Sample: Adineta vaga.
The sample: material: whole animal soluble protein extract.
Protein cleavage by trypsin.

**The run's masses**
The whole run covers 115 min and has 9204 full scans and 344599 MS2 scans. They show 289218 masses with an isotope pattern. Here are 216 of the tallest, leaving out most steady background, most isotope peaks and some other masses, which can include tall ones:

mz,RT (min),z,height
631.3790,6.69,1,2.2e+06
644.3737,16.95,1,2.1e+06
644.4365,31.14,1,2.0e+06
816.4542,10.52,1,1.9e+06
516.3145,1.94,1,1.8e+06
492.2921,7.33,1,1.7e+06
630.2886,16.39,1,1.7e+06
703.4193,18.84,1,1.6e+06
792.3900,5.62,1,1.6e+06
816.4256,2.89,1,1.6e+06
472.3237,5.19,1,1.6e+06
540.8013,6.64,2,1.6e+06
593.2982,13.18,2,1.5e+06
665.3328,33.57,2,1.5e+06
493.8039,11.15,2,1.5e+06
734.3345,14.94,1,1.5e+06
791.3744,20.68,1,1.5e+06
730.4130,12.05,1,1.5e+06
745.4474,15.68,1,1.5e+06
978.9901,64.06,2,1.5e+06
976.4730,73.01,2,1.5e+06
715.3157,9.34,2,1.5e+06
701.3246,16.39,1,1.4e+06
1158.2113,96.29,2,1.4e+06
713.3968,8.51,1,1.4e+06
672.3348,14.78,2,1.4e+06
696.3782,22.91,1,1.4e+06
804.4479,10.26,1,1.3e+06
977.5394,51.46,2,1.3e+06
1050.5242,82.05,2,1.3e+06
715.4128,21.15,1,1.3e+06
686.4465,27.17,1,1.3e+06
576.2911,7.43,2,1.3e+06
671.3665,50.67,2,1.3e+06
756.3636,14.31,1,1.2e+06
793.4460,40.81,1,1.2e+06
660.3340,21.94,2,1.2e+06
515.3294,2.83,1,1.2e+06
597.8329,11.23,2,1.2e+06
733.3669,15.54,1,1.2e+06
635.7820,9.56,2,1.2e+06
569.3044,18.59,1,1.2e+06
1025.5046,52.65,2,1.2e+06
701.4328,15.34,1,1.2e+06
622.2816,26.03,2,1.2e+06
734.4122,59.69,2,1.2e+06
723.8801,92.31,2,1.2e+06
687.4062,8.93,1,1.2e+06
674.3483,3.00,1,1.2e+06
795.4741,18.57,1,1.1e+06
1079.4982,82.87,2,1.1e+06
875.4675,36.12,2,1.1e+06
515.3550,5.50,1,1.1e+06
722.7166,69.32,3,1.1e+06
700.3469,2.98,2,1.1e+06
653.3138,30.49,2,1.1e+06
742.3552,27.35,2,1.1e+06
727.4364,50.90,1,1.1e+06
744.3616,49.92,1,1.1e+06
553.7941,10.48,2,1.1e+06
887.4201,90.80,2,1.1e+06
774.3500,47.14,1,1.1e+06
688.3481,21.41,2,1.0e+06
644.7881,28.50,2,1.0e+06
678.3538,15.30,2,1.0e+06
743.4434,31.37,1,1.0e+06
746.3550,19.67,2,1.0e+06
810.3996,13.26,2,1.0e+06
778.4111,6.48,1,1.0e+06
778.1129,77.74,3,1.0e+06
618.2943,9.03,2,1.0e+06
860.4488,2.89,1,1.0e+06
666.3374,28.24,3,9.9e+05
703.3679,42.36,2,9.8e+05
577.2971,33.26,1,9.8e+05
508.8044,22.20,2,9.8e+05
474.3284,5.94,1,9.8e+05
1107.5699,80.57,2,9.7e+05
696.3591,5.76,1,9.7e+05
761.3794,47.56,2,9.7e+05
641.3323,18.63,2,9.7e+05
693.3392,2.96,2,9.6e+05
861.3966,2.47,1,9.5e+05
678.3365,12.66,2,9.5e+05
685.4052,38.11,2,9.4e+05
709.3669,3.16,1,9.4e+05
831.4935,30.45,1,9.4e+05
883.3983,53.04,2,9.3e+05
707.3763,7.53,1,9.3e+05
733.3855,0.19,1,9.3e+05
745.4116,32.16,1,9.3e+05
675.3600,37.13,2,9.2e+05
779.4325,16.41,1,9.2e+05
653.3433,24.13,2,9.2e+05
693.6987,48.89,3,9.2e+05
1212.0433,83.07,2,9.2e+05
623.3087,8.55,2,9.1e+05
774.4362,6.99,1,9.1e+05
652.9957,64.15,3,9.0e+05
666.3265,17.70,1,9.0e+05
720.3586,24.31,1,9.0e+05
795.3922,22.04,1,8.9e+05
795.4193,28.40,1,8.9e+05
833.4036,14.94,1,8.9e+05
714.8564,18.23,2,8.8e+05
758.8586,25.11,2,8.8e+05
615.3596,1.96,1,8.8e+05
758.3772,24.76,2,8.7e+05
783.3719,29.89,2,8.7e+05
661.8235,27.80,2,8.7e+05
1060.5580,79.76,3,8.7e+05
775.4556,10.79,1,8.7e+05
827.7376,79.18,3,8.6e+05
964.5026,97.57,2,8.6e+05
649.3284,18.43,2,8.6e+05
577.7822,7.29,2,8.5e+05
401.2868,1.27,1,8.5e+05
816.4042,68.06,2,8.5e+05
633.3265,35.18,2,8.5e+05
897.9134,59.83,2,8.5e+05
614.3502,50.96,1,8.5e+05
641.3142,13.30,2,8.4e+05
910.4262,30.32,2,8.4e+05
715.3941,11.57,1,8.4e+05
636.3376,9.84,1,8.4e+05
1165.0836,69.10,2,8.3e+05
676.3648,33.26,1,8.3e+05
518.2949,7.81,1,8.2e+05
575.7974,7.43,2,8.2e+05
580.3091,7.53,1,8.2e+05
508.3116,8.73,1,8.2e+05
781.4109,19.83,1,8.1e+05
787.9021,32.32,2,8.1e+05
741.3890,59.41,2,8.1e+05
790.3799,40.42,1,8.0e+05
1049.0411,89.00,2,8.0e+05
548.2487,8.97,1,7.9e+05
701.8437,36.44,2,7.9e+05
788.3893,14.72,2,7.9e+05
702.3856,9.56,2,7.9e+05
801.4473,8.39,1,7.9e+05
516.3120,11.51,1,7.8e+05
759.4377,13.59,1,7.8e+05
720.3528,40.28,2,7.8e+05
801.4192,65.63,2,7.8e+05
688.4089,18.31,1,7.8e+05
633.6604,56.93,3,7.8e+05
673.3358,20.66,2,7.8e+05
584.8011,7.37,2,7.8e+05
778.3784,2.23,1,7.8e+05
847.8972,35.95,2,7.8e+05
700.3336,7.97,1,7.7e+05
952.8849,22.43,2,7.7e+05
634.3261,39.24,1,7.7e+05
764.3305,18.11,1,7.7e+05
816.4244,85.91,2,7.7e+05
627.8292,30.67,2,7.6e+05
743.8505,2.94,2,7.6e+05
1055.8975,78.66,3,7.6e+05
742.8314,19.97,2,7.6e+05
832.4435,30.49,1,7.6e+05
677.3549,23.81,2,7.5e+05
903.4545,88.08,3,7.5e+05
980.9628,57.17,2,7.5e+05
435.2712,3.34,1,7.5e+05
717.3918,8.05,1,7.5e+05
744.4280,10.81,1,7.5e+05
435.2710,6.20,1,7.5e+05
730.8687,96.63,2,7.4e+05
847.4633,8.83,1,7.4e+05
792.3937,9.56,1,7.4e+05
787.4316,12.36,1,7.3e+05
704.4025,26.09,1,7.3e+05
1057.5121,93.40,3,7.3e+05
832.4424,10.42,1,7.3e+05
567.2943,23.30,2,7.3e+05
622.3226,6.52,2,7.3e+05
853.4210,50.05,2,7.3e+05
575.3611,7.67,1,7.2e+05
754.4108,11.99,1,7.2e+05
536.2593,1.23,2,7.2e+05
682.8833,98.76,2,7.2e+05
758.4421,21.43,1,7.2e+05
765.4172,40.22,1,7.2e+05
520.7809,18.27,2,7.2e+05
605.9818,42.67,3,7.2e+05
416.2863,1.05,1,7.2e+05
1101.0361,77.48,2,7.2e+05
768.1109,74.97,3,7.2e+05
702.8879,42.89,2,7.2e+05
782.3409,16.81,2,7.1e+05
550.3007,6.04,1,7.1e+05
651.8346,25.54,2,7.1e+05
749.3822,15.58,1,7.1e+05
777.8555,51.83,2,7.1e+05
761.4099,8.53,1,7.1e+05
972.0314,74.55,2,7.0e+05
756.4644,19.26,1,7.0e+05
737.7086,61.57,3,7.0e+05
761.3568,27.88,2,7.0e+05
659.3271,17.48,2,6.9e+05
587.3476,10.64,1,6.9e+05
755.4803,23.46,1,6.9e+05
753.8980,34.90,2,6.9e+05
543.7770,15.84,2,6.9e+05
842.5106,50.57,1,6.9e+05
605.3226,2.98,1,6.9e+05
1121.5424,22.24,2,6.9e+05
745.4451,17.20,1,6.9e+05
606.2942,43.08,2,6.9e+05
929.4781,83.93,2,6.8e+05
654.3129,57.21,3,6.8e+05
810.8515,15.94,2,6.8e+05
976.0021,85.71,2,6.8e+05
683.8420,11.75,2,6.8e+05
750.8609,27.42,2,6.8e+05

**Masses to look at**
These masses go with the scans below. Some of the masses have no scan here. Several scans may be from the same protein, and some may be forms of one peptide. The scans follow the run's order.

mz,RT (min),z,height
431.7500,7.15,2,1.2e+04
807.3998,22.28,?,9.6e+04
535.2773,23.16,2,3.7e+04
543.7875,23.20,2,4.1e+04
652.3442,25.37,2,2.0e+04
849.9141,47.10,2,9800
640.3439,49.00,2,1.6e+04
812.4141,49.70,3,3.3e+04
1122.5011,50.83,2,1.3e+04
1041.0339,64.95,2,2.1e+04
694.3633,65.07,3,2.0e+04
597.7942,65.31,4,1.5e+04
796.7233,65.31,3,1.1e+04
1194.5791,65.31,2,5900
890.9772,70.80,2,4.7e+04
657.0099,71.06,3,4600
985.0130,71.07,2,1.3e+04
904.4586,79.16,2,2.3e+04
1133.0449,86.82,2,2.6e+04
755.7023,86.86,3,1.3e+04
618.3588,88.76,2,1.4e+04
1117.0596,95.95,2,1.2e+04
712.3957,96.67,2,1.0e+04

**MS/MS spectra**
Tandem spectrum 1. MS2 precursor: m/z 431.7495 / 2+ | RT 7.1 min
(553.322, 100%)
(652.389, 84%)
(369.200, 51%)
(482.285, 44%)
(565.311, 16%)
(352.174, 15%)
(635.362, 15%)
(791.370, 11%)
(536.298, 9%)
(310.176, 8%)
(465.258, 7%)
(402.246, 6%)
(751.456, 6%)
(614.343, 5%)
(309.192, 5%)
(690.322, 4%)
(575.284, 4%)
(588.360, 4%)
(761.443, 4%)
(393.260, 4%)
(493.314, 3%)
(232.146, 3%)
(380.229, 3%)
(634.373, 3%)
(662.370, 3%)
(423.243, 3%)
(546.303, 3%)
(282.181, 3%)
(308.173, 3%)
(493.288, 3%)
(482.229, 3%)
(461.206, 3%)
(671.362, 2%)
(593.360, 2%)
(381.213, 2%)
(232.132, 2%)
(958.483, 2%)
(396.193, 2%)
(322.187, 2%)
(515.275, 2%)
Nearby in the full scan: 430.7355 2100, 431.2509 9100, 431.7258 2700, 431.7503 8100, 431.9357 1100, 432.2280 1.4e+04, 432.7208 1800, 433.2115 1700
Sequences that fit:
1. (-17.03)-QVVALHGR (very likely)
From: Tudor domain-containing protein (EDS130_LOCUS164, A0A813MEL7, Adineta ricciae)
Peak labels:
y3: 369.200
y4: 482.285
y5: 553.322
y6: 652.389
y7: 751.456
b3: 310.176
b4: 381.213
y3-NH3: 352.174
y4-NH3: 465.258
y5-NH3: 536.298
y6-NH3: 635.362
a3: 282.181
internal-LHG: 308.173
internal-ALH: 322.187

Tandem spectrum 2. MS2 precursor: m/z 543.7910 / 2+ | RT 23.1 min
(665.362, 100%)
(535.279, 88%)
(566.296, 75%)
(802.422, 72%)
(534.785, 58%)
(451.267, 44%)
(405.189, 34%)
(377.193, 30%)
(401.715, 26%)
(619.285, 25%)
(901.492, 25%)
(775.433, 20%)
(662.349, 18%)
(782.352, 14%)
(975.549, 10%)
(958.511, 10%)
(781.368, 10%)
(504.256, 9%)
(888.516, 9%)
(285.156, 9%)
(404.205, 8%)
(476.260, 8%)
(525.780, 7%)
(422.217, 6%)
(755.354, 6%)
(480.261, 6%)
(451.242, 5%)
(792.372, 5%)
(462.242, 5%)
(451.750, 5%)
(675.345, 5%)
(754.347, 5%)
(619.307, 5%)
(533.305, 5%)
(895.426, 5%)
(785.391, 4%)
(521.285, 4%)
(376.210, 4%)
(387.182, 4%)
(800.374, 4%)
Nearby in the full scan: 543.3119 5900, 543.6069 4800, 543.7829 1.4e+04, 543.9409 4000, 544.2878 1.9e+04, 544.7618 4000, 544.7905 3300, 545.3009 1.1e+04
Sequences that fit:
1. QGVHVDYIR (near certain)
From: Tudor domain-containing protein (EDS130_LOCUS164, A0A813MEL7, Adineta ricciae)
Peak labels:
y3: 451.267
y4: 566.296
y5: 665.362
y6: 802.422
y6²⁺: 401.715
y7: 901.492
y8: 958.511
b3: 285.156
b4: 422.217
b5: 521.285
y6-NH3: 785.391
b4-H2O: 404.205
b4-NH3: 405.189
b5-NH3: 504.256
b6-NH3: 619.285
b7-H2O: 781.368
b7-NH3: 782.352
b8-NH3: 895.426
p-H2O²⁺: 534.785
p-NH3²⁺: 535.279

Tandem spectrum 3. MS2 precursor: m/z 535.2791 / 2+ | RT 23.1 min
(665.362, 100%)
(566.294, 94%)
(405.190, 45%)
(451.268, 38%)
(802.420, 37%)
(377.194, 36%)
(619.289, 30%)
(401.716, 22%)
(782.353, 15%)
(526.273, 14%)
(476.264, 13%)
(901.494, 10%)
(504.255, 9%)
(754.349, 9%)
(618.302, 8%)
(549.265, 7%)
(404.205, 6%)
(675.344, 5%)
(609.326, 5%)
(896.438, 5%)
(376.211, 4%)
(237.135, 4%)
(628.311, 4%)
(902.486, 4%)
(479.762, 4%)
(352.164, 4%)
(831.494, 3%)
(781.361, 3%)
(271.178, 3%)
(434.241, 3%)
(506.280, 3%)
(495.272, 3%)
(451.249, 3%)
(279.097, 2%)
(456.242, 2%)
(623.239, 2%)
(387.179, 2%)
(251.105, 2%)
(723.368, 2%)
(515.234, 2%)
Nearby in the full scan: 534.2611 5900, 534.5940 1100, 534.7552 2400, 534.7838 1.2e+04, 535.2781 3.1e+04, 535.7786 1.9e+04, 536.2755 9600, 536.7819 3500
Compared with scan 2, this peptide measures about 17.02 Da lighter. The peaks in common include that scan's y3, y4, y5, y6, y6²⁺ and y7. Moved by the same mass: that scan's b4 to 405.190, b5 to 504.255.
Sequences that fit:
1. (-17.03)-QGVHVDYIR (near certain)
From: Tudor domain-containing protein (EDS130_LOCUS164, A0A813MEL7, Adineta ricciae)
Peak labels:
y3: 451.268
y4: 566.294
y5: 665.362
y6: 802.420
y6²⁺: 401.716
y7: 901.494
y7²⁺: 451.249
y8²⁺: 479.762
b4: 405.190
b5: 504.255
b6: 619.289
b7: 782.353
y2-NH3: 271.178
y3-NH3: 434.241
y4-NH3: 549.265
b3-NH3: 251.105
b4-H2O: 387.179
a4: 377.194
a5: 476.264
p-H2O²⁺: 526.273
internal-VH: 237.135
internal-DY: 279.097
internal-HVD: 352.164

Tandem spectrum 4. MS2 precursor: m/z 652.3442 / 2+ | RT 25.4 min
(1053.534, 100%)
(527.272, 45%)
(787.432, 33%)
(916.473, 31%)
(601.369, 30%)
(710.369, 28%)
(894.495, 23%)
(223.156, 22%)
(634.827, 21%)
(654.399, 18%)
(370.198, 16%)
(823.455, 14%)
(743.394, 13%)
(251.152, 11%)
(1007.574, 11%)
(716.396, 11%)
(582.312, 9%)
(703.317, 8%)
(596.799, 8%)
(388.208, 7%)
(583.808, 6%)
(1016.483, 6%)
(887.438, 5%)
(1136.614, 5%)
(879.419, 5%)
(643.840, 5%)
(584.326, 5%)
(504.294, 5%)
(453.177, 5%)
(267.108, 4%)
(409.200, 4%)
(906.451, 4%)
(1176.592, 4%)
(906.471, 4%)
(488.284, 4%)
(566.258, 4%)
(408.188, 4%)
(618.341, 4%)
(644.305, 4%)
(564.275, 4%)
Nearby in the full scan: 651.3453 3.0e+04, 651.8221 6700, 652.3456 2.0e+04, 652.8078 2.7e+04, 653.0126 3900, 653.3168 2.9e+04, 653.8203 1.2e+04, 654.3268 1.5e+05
Sequences that fit:
1. HLHEADLAELR (near certain)
From: IF rod domain-containing protein (QVE165_LOCUS16045, A0A814IBT7, Adineta steineri)
Peak labels:
y4: 488.284
y5: 601.369
y6: 716.396
y7: 787.432
y8: 916.473
y9: 1053.534
y9²⁺: 527.272
y10²⁺: 583.808
b2: 251.152
b3: 388.208
b6: 703.317
b8: 887.438
b9: 1016.483
b3-H2O: 370.198
a2: 223.156
internal-HE: 267.108
internal-HEAD: 453.177

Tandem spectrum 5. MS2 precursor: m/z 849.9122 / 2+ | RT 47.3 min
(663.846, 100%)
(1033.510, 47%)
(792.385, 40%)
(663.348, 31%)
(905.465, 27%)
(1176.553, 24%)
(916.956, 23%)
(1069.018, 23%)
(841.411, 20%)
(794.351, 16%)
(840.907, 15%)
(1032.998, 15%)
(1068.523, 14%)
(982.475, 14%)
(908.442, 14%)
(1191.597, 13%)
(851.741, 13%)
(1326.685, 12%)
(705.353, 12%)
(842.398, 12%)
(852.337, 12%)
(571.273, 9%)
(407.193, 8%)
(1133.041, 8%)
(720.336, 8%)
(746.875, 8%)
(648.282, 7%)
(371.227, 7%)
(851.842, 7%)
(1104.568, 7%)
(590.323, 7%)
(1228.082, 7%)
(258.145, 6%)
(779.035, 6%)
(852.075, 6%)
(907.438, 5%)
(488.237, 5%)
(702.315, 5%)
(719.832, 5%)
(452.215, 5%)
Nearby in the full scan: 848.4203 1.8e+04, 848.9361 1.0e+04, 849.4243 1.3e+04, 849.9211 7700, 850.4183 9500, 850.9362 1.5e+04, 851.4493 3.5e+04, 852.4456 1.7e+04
Sequences that fit:
1. LFSC(+57.02)SAQLSDSNLTR (near certain)
From: Non-specific serine/threonine protein kinase (XAT740_LOCUS42961, A0A815X5Y9, Adineta ricciae)
Peak labels:
y5: 590.323
y6: 705.353
y7: 792.385
y8: 905.465
y10: 1104.568
y11: 1191.597
y13²⁺: 719.832
b7: 794.351
b8: 907.438
b6-H2O: 648.282
p-H2O²⁺: 840.907
p-NH3²⁺: 841.411
y13²⁺ 13C: 720.336

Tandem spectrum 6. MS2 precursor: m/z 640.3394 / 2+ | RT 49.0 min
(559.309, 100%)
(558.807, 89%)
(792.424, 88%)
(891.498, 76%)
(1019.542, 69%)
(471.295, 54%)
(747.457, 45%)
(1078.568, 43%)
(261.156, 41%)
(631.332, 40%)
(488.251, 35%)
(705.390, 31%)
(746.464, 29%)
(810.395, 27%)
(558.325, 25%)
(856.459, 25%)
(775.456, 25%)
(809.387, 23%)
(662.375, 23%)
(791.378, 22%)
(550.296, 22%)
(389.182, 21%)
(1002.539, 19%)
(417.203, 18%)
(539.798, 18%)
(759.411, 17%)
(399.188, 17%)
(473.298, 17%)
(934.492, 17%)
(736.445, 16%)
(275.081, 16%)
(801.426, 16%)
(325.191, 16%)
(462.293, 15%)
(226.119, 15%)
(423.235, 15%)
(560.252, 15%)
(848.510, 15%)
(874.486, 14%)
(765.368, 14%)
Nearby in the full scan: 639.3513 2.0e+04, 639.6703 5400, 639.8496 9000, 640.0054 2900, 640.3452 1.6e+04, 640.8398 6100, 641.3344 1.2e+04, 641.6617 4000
Sequences that fit:
1. YPQVSFSPINK (near certain)
From: Tudor domain-containing protein (EDS130_LOCUS164, A0A813MEL7, Adineta ricciae)
Peak labels:
y2: 261.156
y4: 471.295
y5: 558.325
y6: 705.390
y7: 792.424
y8: 891.498
y9: 1019.542
y10²⁺: 558.807
b3: 389.182
b4: 488.251
b7: 809.387
y9-NH3: 1002.539
y10-NH3²⁺: 550.296
b7-H2O: 791.378
p-H2O²⁺: 631.332
internal-PQ: 226.119
y10²⁺ 13C: 559.309

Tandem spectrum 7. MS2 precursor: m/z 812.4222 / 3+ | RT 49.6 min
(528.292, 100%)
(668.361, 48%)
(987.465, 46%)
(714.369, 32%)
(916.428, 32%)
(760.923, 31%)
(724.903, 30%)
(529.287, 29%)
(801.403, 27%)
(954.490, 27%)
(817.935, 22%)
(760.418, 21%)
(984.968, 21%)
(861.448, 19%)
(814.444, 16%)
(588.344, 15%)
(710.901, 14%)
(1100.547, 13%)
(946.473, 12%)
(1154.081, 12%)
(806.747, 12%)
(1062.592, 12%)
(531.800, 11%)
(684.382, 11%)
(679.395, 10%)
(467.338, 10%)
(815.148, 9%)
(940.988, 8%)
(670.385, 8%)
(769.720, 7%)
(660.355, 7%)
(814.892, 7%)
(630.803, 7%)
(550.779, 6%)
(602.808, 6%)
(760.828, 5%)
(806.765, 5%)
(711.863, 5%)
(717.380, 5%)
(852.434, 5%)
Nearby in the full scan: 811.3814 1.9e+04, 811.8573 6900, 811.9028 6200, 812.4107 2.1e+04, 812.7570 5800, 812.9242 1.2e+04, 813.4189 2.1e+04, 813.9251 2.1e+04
Sequences that fit: not identified

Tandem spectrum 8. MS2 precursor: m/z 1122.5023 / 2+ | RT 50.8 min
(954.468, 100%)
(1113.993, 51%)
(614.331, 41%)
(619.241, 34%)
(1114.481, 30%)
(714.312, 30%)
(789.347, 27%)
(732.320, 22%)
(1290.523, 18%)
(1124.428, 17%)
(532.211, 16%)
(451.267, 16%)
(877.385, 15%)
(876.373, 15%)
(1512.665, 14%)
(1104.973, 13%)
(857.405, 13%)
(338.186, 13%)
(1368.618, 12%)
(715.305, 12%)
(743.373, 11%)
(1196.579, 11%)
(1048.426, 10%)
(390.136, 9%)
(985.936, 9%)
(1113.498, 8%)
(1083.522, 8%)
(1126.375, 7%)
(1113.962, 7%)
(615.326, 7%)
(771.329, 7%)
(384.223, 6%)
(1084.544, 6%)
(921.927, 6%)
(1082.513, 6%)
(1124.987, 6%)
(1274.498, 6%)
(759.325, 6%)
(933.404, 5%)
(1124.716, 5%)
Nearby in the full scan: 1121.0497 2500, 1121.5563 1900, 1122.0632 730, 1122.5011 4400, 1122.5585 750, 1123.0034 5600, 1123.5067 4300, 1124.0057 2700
Sequences that fit:
1. AAMEESLGSGDNQPNEYIYR (near certain)
From: NADH:flavin oxidoreductase/NADH oxidase N-terminal domain-containing protein (JYZ213_LOCUS27127, A0A818JK45, Adineta steineri)
Peak labels:
y2: 338.186
y3: 451.267
y4: 614.331
y5: 743.373
y6: 857.405
y7: 954.468
y8: 1082.513
y9: 1196.579
y11: 1368.618
y13: 1512.665
y17²⁺: 985.936
b5: 532.211
b6: 619.241
b7: 732.320
b8: 789.347
b9: 876.373
b10: 933.404
b11: 1048.426
b13: 1290.523
b7-H2O: 714.312
b8-H2O: 771.329
p-H2O²⁺: 1113.498
p-NH3²⁺: 1113.993
internal-MEE: 390.136
y8 13C: 1083.522

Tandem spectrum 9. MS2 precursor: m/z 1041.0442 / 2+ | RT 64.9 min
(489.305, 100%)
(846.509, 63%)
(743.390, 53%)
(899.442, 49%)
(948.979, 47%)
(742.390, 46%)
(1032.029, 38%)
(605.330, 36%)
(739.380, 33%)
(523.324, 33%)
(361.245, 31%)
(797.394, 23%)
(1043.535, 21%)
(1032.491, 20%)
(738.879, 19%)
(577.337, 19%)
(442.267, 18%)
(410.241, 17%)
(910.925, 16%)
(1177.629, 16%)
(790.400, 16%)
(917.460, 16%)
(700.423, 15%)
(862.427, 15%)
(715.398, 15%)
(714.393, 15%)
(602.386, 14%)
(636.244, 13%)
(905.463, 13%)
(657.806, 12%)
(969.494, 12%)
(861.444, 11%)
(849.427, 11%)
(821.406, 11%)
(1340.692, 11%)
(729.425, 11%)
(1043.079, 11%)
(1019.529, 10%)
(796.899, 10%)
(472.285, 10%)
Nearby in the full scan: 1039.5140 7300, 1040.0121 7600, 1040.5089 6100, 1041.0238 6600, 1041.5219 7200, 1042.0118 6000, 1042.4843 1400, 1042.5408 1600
Sequences that fit:
1. AIVTGYHYDNTPFIQLTK (near certain)
From: Tudor domain-containing protein (EDS130_LOCUS164, A0A813MEL7, Adineta ricciae)
Peak labels:
y3: 361.245
y4: 489.305
y5: 602.386
y7: 846.509
y12²⁺: 738.879
y15²⁺: 899.442
y16²⁺: 948.979
b5: 442.267
b6: 605.330
b7: 742.390
b14²⁺: 796.899
b16²⁺: 917.460
b12-H2O²⁺: 657.806
a6: 577.337
a7: 714.393
p-H2O²⁺: 1032.029
y12²⁺ 13C: 739.380

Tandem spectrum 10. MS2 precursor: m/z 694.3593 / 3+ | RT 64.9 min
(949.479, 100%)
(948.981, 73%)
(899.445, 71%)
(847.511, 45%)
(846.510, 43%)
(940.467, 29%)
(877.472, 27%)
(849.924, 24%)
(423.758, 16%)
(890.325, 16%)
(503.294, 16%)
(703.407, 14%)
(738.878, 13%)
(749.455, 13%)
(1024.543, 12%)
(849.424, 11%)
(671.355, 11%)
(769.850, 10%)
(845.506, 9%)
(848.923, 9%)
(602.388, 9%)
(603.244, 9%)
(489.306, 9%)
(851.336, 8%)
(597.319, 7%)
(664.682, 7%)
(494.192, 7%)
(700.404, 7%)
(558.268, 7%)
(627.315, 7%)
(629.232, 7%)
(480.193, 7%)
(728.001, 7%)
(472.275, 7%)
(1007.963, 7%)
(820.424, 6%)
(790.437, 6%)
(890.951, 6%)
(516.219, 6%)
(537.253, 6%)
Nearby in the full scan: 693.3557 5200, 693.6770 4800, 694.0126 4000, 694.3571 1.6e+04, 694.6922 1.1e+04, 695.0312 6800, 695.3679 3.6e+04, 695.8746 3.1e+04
Same neutral mass as scan 9, in a different charge state and at about the same time. Recurring here: scan 9's y4, y5, y7, y12²⁺, y15²⁺ and y16²⁺.
Sequences that fit:
1. AIVTGYHYDNTPFIQLTK (near certain)
From: Tudor domain-containing protein (EDS130_LOCUS164, A0A813MEL7, Adineta ricciae)
Peak labels:
y4: 489.306
y5: 602.388
y6: 749.455
y7: 846.510
y7²⁺: 423.758
y12²⁺: 738.878
y14²⁺: 848.923
y15²⁺: 899.445
y16²⁺: 948.981
y4-NH3: 472.275
y16-NH3²⁺: 940.467
internal-YDNT: 494.192
internal-PFIQLT: 700.404
y7 13C: 847.511
y14²⁺ 13C: 849.424
y16²⁺ 13C: 949.479
Likely also present: FDSHC(+57.02)GWPAFSSSIGTAVR, 3+, precursor 694.65. Ions: y5 503.294, y7 703.407, y9 877.472, b7 890.325, y10 1024.543

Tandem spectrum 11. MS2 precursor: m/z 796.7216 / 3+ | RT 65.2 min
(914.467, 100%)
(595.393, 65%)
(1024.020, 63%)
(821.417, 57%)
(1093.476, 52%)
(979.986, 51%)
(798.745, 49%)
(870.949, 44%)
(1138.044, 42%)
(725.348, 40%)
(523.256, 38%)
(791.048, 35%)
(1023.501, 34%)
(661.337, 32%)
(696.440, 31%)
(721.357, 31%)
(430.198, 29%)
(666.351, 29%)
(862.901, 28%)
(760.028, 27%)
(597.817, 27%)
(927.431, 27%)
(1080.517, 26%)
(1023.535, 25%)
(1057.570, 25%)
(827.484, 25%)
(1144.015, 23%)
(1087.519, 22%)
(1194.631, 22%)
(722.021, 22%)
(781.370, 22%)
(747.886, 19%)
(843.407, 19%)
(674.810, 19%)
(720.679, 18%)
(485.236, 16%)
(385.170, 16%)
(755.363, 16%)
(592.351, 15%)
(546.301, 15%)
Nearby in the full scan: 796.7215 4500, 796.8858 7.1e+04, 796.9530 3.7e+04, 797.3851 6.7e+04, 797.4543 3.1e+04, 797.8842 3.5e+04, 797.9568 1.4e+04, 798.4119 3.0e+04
Sequences that fit:
1. LDNSMSVFYHHTEMTPLLPR (near certain)
From: Tudor domain-containing protein (EDS130_LOCUS164, A0A813MEL7, Adineta ricciae)
Peak labels:
y5: 595.393
y6: 696.440
y7: 827.484
y9: 1057.570
y10: 1194.631
y10²⁺: 597.817
y11²⁺: 666.351
y12²⁺: 747.886
y13²⁺: 821.417
y14²⁺: 870.949
y15²⁺: 914.467
y16²⁺: 979.986
y17²⁺: 1023.501
y18²⁺: 1080.517
y19²⁺: 1138.044
b4: 430.198
p-NH3³⁺: 791.048

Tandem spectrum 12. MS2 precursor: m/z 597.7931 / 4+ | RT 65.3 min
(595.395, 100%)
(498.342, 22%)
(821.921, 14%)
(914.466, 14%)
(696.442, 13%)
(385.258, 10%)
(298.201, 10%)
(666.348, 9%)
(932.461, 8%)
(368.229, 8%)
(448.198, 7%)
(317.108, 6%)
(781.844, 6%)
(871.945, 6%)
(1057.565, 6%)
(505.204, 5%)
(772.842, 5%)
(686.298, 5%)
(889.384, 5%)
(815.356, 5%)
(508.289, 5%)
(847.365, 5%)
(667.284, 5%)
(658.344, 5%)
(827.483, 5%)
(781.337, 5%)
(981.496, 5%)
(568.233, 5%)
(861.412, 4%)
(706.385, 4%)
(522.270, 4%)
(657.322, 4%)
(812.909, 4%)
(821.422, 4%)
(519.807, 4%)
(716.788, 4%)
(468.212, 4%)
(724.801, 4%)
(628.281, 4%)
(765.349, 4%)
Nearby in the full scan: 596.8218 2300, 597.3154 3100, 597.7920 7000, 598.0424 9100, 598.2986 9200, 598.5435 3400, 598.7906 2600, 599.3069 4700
Same neutral mass as scan 11, in a different charge state and at about the same time. The peaks in common include that scan's y5, y6, y7, y9, y11²⁺, y13²⁺ and y15²⁺.
Sequences that fit:
1. LDNSMSVFYHHTEMTPLLPR (very likely)
From: Tudor domain-containing protein (EDS130_LOCUS164, A0A813MEL7, Adineta ricciae)
Peak labels:
y3: 385.258
y4: 498.342
y5: 595.395
y5²⁺: 298.201
y6: 696.442
y7: 827.483
y9: 1057.565
y11²⁺: 666.348
y13²⁺: 821.422
y15²⁺: 914.466
b13²⁺: 781.337
y3-NH3: 368.229
y13-NH3²⁺: 812.909
internal-DNS: 317.108
internal-FYH: 448.198
b13²⁺ 13C: 781.844

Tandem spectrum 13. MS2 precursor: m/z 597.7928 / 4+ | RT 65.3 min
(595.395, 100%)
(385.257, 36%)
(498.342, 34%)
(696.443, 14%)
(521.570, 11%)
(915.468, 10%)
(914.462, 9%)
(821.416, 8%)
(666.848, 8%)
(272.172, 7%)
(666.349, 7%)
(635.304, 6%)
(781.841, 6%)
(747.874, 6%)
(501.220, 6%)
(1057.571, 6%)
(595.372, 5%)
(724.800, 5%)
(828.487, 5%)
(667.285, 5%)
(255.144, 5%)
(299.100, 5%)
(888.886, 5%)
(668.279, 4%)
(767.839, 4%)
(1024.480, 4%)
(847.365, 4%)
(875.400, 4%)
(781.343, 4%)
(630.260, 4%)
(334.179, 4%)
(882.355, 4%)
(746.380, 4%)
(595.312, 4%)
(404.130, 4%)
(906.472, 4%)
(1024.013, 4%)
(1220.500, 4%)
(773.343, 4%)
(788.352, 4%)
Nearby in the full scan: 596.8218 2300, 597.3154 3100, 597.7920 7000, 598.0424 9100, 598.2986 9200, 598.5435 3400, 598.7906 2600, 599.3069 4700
The same neutral mass as scan 11, in a different charge state and at about the same time. The peaks in common include scan 11's y5, y6, y9, y11²⁺, y13²⁺ and y15²⁺.
Sequences that fit:
1. LDNSMSVFYHHTEMTPLLPR (near certain)
From: Tudor domain-containing protein (EDS130_LOCUS164, A0A813MEL7, Adineta ricciae)
Peak labels:
y2: 272.172
y3: 385.257
y4: 498.342
y5: 595.395
y6: 696.443
y9: 1057.571
y11²⁺: 666.349
y13²⁺: 821.416
y15²⁺: 914.462
b13²⁺: 781.343
y2-NH3: 255.144
b6-H2O: 630.260
internal-SVF: 334.179
y11²⁺ 13C: 666.848
b13²⁺ 13C: 781.841

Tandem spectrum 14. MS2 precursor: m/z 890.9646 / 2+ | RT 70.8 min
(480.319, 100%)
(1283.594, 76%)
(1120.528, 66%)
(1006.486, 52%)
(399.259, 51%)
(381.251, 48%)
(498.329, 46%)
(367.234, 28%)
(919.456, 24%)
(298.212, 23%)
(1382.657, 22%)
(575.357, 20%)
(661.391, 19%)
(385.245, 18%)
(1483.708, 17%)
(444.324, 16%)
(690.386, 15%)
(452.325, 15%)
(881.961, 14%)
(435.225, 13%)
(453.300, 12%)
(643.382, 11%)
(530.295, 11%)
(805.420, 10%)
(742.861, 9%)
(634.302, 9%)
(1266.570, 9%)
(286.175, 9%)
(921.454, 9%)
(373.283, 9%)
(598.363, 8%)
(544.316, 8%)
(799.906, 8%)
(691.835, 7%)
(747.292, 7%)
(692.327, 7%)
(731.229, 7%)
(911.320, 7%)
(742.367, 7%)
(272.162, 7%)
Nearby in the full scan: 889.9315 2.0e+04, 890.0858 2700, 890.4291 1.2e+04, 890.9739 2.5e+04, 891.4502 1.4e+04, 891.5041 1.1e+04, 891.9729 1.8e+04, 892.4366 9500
Sequences that fit:
1. ALITVYNSNDDMALIK (near certain)
From: Tudor domain-containing protein (EDS130_LOCUS164, A0A813MEL7, Adineta ricciae)
Peak labels:
y3: 373.283
y4: 444.324
y5: 575.357
y6: 690.386
y7: 805.420
y8: 919.456
y9: 1006.486
y10: 1120.528
y11: 1283.594
y12: 1382.657
y12²⁺: 691.835
y13: 1483.708
y13²⁺: 742.367
b3: 298.212
b4: 399.259
b5: 498.329
b6: 661.391
y11-NH3: 1266.570
b4-H2O: 381.251
b5-H2O: 480.319
b6-H2O: 643.382
p-H2O²⁺: 881.961

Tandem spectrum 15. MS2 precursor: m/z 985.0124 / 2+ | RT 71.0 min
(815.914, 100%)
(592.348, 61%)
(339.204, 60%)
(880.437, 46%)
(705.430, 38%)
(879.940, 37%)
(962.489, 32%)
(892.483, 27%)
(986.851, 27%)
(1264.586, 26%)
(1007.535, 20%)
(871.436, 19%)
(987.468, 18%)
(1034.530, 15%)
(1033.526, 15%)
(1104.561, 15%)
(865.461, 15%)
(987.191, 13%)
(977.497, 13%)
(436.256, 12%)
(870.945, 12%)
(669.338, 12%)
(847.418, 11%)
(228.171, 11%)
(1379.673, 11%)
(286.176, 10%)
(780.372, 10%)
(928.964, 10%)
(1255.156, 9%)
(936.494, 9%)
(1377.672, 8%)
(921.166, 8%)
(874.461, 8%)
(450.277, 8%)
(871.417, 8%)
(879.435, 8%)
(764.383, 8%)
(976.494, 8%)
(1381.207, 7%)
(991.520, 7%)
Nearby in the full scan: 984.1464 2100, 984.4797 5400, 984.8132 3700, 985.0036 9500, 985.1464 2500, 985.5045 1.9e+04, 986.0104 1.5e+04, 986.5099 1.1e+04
Sequences that fit:
1. PIQPGVIC(+57.02)AAPTQAGWFR (near certain)
From: a variant or close relative of Tudor domain-containing protein (EDS130_LOCUS164, A0A813MEL7, Adineta ricciae)
Peak labels:
y6: 764.383
y8: 962.489
y9: 1033.526
y10: 1104.561
y11: 1264.586
y12: 1377.672
y15²⁺: 815.914
y16²⁺: 879.940
b3: 339.204
b4: 436.256
b6: 592.348
b7: 705.430
b8: 865.461
b9: 936.494
b10: 1007.535
y7-H2O: 847.418
y16-H2O²⁺: 870.945
y16-NH3²⁺: 871.436
p-NH3²⁺: 976.494
y16²⁺ 13C: 880.437
y9 13C: 1034.530

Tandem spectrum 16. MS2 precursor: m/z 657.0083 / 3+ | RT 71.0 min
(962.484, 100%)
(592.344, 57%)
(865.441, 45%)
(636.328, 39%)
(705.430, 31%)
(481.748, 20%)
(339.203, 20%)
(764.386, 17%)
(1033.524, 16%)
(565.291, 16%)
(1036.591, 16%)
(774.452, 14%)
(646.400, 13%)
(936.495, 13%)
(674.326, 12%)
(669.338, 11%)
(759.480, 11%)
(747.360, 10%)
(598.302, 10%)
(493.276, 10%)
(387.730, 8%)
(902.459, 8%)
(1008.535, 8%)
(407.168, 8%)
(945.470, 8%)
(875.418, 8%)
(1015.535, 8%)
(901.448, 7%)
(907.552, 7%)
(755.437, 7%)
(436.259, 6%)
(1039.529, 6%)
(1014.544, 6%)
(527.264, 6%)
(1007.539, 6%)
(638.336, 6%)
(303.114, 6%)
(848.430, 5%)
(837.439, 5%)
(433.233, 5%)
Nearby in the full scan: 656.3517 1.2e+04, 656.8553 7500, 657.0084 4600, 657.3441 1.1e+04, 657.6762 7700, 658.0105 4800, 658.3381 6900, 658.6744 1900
The same neutral mass as scan 15, at another charge and at about the same time. The peaks in common include that scan's b4, b6, b7, b9, b10, y6, y8 and y9.
Sequences that fit:
1. PIQPGVIC(+57.02)AAPTQAGWFR (near certain)
From: a variant or close relative of Tudor domain-containing protein (EDS130_LOCUS164, A0A813MEL7, Adineta ricciae)
Peak labels:
y4: 565.291
y5: 636.328
y6: 764.386
y7: 865.441
y8: 962.484
y8²⁺: 481.748
y9: 1033.524
b3: 339.203
b4: 436.259
b5: 493.276
b6: 592.344
b7: 705.430
b9: 936.495
b10: 1007.539
y6-NH3: 747.360
y8-NH3: 945.470
b8-NH3: 848.430
internal-C(+57.02)AA: 303.114
internal-PGVIC(+57.02): 527.264
internal-PGVIC(+57.02)A: 598.302

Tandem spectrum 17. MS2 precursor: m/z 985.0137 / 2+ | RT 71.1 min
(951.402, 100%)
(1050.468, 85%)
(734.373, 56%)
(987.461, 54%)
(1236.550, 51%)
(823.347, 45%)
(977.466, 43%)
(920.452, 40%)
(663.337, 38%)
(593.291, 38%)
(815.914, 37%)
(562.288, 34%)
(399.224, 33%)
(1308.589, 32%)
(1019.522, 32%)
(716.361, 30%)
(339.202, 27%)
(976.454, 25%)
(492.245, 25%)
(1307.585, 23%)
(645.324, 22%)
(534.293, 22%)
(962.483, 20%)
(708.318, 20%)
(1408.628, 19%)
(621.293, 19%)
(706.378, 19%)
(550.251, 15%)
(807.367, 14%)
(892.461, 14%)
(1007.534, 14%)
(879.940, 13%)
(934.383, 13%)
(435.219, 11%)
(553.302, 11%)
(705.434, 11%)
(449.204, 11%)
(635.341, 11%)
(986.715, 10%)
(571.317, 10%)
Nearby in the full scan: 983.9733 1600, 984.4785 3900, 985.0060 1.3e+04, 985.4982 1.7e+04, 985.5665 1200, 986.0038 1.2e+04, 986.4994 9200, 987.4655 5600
Same precursor as scan 15 and at about the same time. Shared peaks include that scan's b3, b7, b10, y8, y15²⁺ and y16²⁺.
Sequences that fit:
1. PIQPGVIC(+57.02)AAPTQAGWFR (toss-up)
From: a variant or close relative of Tudor domain-containing protein (EDS130_LOCUS164, A0A813MEL7, Adineta ricciae), if the peptide is right
Peak labels:
y8: 962.483
y15²⁺: 815.914
y16²⁺: 879.940
b3: 339.202
b7: 705.434
b10: 1007.534

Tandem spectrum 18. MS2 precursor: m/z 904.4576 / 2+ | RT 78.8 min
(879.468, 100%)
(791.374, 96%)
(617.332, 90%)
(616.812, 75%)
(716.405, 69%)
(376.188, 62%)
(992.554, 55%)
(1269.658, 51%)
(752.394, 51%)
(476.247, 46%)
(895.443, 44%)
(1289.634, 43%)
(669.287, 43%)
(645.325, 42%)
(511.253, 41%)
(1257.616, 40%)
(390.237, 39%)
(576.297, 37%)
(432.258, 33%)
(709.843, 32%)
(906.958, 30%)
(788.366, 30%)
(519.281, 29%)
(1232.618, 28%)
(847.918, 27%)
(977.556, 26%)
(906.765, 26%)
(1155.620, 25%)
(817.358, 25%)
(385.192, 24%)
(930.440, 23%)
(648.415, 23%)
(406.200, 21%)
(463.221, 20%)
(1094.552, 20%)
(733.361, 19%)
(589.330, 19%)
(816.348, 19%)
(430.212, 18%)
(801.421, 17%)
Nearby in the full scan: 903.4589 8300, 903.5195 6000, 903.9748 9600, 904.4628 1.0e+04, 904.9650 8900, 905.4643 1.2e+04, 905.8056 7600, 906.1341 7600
Sequences that fit:
1. FLDYGGYLYVNAGSLR (near certain)
From: Tudor domain-containing protein (EDS130_LOCUS164, A0A813MEL7, Adineta ricciae)
Peak labels:
y4: 432.258
y6: 617.332
y7: 716.405
y8: 879.468
y9: 992.554
y10: 1155.620
y12: 1269.658
b3: 376.188
b7: 816.348
a7: 788.366
p-H2O²⁺: 895.443

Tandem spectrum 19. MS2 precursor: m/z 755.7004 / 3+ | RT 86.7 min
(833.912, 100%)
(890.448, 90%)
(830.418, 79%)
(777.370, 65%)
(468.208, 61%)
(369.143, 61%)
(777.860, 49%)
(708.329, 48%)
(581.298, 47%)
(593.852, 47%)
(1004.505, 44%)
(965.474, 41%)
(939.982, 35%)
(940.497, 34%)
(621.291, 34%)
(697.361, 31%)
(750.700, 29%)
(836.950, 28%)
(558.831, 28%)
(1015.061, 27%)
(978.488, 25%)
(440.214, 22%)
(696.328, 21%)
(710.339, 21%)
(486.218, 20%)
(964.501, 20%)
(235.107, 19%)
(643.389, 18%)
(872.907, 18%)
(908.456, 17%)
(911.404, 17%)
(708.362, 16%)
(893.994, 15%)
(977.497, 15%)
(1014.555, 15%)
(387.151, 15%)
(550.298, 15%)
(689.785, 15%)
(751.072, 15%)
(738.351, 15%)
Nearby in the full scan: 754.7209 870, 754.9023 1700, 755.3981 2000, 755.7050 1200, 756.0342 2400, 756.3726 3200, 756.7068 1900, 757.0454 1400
Sequences that fit:
1. ENEIIIYEFHFPVDLC(+71.04)GR (long shot)
From: Tudor domain-containing protein (EDS130_LOCUS164, A0A813MEL7, Adineta ricciae), if the peptide is right
Peak labels:
y7: 830.418
y8: 977.497
y12²⁺: 777.370
y13²⁺: 833.912
y14²⁺: 890.448
b4: 486.218
b8: 1004.505
b4-H2O: 468.208
b5-H2O: 581.298

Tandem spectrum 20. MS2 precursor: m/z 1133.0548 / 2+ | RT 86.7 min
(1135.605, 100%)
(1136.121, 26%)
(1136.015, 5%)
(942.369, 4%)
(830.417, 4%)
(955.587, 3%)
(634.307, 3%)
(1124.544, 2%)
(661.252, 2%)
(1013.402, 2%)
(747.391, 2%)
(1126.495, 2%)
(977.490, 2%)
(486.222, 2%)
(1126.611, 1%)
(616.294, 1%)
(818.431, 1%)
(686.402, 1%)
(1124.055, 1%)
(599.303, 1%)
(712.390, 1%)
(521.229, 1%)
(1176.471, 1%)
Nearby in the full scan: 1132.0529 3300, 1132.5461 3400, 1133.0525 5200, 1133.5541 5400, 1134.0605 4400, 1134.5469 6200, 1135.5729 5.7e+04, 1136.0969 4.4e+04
Sequences that fit: unknown

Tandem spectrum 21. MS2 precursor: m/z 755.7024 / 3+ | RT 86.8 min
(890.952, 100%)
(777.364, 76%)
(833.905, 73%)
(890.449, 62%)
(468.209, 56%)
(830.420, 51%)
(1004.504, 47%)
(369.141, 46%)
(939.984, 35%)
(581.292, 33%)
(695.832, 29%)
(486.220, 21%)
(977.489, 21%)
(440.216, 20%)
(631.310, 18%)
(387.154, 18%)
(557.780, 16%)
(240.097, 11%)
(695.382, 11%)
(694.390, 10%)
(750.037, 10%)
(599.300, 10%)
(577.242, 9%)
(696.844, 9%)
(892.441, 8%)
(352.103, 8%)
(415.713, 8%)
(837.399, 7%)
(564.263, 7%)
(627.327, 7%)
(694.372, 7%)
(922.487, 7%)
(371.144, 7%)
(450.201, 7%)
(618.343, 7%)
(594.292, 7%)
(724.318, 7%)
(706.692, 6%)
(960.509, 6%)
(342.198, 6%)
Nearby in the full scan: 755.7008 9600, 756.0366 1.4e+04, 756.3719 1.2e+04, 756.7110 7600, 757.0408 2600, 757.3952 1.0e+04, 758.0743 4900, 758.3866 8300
Sequences that fit: unidentified

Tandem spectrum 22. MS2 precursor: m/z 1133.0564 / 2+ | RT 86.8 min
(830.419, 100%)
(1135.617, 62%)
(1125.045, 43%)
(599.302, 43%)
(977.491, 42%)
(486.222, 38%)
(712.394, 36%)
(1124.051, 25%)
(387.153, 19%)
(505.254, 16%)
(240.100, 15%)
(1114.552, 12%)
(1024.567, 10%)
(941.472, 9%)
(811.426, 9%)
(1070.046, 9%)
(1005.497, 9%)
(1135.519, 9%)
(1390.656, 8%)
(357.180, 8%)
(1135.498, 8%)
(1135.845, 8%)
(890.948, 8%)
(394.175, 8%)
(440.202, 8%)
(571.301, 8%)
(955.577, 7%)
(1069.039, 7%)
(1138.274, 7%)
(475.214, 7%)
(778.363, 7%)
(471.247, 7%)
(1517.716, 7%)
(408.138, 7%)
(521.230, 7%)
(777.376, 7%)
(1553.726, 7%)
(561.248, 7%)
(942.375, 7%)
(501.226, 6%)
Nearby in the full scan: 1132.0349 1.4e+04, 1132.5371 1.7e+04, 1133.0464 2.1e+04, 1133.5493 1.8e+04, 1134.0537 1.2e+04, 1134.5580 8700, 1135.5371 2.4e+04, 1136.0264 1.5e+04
Sequences that fit: none found

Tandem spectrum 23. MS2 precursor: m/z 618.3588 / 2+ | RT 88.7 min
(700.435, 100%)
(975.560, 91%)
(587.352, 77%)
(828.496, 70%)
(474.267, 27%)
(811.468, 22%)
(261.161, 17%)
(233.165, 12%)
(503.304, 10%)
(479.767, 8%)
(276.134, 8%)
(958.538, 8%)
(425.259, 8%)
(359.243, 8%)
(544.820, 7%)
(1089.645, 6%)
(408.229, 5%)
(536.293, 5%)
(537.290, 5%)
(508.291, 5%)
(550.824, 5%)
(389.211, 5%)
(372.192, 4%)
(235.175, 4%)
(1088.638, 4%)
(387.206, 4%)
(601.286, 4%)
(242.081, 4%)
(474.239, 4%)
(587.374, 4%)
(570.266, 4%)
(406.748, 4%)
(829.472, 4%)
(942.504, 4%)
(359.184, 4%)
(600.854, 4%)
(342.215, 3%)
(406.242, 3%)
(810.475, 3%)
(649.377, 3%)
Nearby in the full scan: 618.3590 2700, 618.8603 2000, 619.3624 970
Sequences that fit:
1. FLFQIIDAIR (near certain)
From: NADH:flavin oxidoreductase/NADH oxidase N-terminal domain-containing protein (JYZ213_LOCUS27127, A0A818JK45, Adineta steineri)
Peak labels:
y3: 359.243
y4: 474.267
y5: 587.352
y6: 700.435
y7: 828.496
y8: 975.560
y9: 1088.638
y9²⁺: 544.820
b2: 261.161
b3: 408.229
b4: 536.293
b5: 649.377
y3-NH3: 342.215
y7-H2O: 810.475
y7-NH3: 811.468
y7-NH3²⁺: 406.242
y8-NH3: 958.538
y8-NH3²⁺: 479.767
a2: 233.165
a4: 508.291
internal-FQ: 276.134

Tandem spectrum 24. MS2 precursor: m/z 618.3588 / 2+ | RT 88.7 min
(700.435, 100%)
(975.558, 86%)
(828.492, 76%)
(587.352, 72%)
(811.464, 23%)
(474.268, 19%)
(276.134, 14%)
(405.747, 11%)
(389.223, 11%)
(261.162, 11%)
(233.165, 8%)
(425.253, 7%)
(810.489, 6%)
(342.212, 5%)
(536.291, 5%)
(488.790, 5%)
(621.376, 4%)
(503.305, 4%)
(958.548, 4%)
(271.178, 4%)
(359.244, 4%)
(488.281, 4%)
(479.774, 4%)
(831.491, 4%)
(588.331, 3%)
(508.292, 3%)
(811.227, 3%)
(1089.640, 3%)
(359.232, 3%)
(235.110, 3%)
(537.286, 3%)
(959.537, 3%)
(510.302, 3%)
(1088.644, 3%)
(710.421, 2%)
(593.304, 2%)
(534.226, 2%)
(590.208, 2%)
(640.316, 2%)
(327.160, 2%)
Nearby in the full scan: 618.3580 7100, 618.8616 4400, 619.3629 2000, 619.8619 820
The same precursor as scan 23 and at about the same time. Recurring here: that scan's b4, y3, y4, y5, y6, y7, y8 and y9.
Sequences that fit:
1. FLFQIIDAIR (near certain)
From: NADH:flavin oxidoreductase/NADH oxidase N-terminal domain-containing protein (JYZ213_LOCUS27127, A0A818JK45, Adineta steineri)
Peak labels:
y3: 359.244
y4: 474.268
y5: 587.352
y6: 700.435
y7: 828.492
y8: 975.558
y8²⁺: 488.281
y9: 1088.644
b2: 261.162
b4: 536.291
y2-NH3: 271.178
y3-NH3: 342.212
y7-H2O: 810.489
y7-NH3: 811.464
y7-H2O²⁺: 405.747
y8-NH3: 958.548
y8-NH3²⁺: 479.774
a2: 233.165
a4: 508.292
internal-FQ: 276.134
y9 13C: 1089.640

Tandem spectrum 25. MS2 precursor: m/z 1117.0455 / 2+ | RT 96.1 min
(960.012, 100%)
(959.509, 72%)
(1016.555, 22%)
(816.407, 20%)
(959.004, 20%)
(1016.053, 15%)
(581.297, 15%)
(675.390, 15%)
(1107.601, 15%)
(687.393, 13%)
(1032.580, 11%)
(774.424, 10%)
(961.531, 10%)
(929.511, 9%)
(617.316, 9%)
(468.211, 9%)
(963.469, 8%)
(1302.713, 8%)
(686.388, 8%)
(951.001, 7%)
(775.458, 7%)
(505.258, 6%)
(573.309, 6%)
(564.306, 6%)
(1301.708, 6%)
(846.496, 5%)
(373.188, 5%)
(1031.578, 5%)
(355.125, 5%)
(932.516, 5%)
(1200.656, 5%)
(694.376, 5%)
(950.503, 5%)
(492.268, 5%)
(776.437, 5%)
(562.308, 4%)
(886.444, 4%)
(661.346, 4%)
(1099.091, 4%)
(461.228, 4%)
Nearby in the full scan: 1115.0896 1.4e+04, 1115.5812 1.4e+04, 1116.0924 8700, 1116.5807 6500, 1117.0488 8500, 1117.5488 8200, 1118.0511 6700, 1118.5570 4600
Sequences that fit:
1. (-18.01)-ENEIIIYEFHFPVDLC(+57.02)GR (toss-up)
From: Tudor domain-containing protein (EDS130_LOCUS164, A0A813MEL7, Adineta ricciae), if the peptide is right
Peak labels:
y4: 505.258
y7: 816.407
y8: 963.469
b3: 355.125
b4: 468.211
b5: 581.297
b6: 694.376

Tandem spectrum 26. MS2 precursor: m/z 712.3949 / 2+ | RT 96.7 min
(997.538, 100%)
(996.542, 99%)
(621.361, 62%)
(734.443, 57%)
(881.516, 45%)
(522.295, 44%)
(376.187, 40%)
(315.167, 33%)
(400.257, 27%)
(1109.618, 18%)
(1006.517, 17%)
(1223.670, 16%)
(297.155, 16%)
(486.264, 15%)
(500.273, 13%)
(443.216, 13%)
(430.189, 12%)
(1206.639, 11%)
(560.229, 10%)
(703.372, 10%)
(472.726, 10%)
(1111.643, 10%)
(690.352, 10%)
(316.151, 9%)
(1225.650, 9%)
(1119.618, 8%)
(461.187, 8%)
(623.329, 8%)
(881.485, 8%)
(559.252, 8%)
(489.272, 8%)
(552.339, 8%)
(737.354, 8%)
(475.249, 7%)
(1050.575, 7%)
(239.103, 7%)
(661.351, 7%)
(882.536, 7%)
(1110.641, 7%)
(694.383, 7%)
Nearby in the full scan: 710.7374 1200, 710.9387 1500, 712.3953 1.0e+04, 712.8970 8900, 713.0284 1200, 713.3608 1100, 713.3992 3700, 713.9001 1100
Sequences that fit:
1. LSNIDFIVDLFK (near certain)
From: Isopentenyl phosphate kinase (IZO911_LOCUS27595, A0A814V092, Adineta steineri)
Peak labels:
y4: 522.295
y5: 621.361
y6: 734.443
y7: 881.516
y8: 996.542
y9: 1109.618
y10: 1223.670
b3: 315.167
b6: 690.352
y10-NH3: 1206.639
b3-H2O: 297.155
internal-IDF: 376.187
internal-IDFI: 489.272
y8 13C: 997.538

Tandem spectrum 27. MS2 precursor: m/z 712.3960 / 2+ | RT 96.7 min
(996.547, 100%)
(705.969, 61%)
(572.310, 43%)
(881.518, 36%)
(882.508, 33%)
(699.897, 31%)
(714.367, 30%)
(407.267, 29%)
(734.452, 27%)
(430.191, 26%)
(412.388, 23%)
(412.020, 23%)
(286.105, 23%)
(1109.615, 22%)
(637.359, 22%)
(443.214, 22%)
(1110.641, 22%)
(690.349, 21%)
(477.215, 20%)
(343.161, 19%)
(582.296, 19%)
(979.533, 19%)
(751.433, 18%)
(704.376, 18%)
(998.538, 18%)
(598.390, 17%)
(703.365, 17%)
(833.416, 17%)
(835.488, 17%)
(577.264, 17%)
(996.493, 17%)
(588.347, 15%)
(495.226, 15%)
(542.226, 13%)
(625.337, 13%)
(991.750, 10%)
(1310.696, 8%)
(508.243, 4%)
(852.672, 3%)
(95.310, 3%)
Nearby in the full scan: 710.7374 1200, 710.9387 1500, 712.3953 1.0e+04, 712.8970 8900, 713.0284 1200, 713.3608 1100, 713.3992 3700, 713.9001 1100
The same precursor as scan 26 and at about the same time. Recurring here: scan 26's b6, y6, y7, y8 and y9.
Sequences that fit:
1. LSNIDFIVDLFK (near certain)
From: Isopentenyl phosphate kinase (IZO911_LOCUS27595, A0A814V092, Adineta steineri)
Peak labels:
y3: 407.267
y6: 734.452
y7: 881.518
y8: 996.547
y9: 1109.615
y11: 1310.696
b6: 690.349
y8-NH3: 979.533
internal-NID: 343.161

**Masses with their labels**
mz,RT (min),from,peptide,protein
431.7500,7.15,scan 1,(-17.03)-QVVALHGR,Tudor domain-containing protein (A0A813MEL7)
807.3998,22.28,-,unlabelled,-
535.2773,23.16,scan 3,(-17.03)-QGVHVDYIR,Tudor domain-containing protein (A0A813MEL7)
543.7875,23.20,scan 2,QGVHVDYIR,Tudor domain-containing protein (A0A813MEL7)
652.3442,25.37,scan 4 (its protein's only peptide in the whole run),HLHEADLAELR,IF rod domain-containing protein (A0A814IBT7) (rests on one peptide)
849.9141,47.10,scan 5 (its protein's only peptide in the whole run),LFSC(+57.02)SAQLSDSNLTR,Non-specific serine/threonine protein kinase (A0A815X5Y9) (rests on one peptide)
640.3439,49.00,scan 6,YPQVSFSPINK,Tudor domain-containing protein (A0A813MEL7)
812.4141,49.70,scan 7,unlabelled,-
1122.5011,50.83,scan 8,AAMEESLGSGDNQPNEYIYR,NADH:flavin oxidoreductase/NADH oxidase N-terminal domain-containing protein (A0A818JK45)
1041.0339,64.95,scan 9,AIVTGYHYDNTPFIQLTK,Tudor domain-containing protein (A0A813MEL7)
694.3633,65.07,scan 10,AIVTGYHYDNTPFIQLTK,Tudor domain-containing protein (A0A813MEL7)
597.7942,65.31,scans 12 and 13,LDNSMSVFYHHTEMTPLLPR,Tudor domain-containing protein (A0A813MEL7)
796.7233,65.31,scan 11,LDNSMSVFYHHTEMTPLLPR,Tudor domain-containing protein (A0A813MEL7)
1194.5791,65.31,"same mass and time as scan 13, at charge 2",LDNSMSVFYHHTEMTPLLPR,Tudor domain-containing protein (A0A813MEL7)
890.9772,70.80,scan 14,ALITVYNSNDDMALIK,Tudor domain-containing protein (A0A813MEL7)
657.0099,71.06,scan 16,PIQPGVIC(+57.02)AAPTQAGWFR,a variant or close relative of Tudor domain-containing protein (A0A813MEL7)
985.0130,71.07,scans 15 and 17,PIQPGVIC(+57.02)AAPTQAGWFR,a variant or close relative of Tudor domain-containing protein (A0A813MEL7)
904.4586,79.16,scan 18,FLDYGGYLYVNAGSLR,Tudor domain-containing protein (A0A813MEL7)
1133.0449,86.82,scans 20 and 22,unlabelled,-
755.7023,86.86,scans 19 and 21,ENEIIIYEFHFPVDLC(+71.04)GR (only a guess),"Tudor domain-containing protein (A0A813MEL7), if the peptide is right"
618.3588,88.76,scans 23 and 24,FLFQIIDAIR,NADH:flavin oxidoreductase/NADH oxidase N-terminal domain-containing protein (A0A818JK45)
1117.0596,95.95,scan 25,(-18.01)-ENEIIIYEFHFPVDLC(+57.02)GR (only a guess),"Tudor domain-containing protein (A0A813MEL7), if the peptide is right"
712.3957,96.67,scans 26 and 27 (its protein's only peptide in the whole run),LSNIDFIVDLFK,Isopentenyl phosphate kinase (A0A814V092) (rests on one peptide)

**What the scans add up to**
- Scans 1, 2, 3, 6, 9, 10, 11, 12, 13, 14, 15, 16 and 18: 8 peptides of Tudor domain-containing protein (EDS130_LOCUS164, A0A813MEL7, Adineta ricciae) or of its close relatives. Scans 17, 19 and 25 may belong here too.
- Scans 8, 23 and 24: 2 peptides of NADH:flavin oxidoreductase/NADH oxidase N-terminal domain-containing protein (JYZ213_LOCUS27127, A0A818JK45, Adineta steineri). These scans cover residues 27-46 and 218-227 of its 463 residues.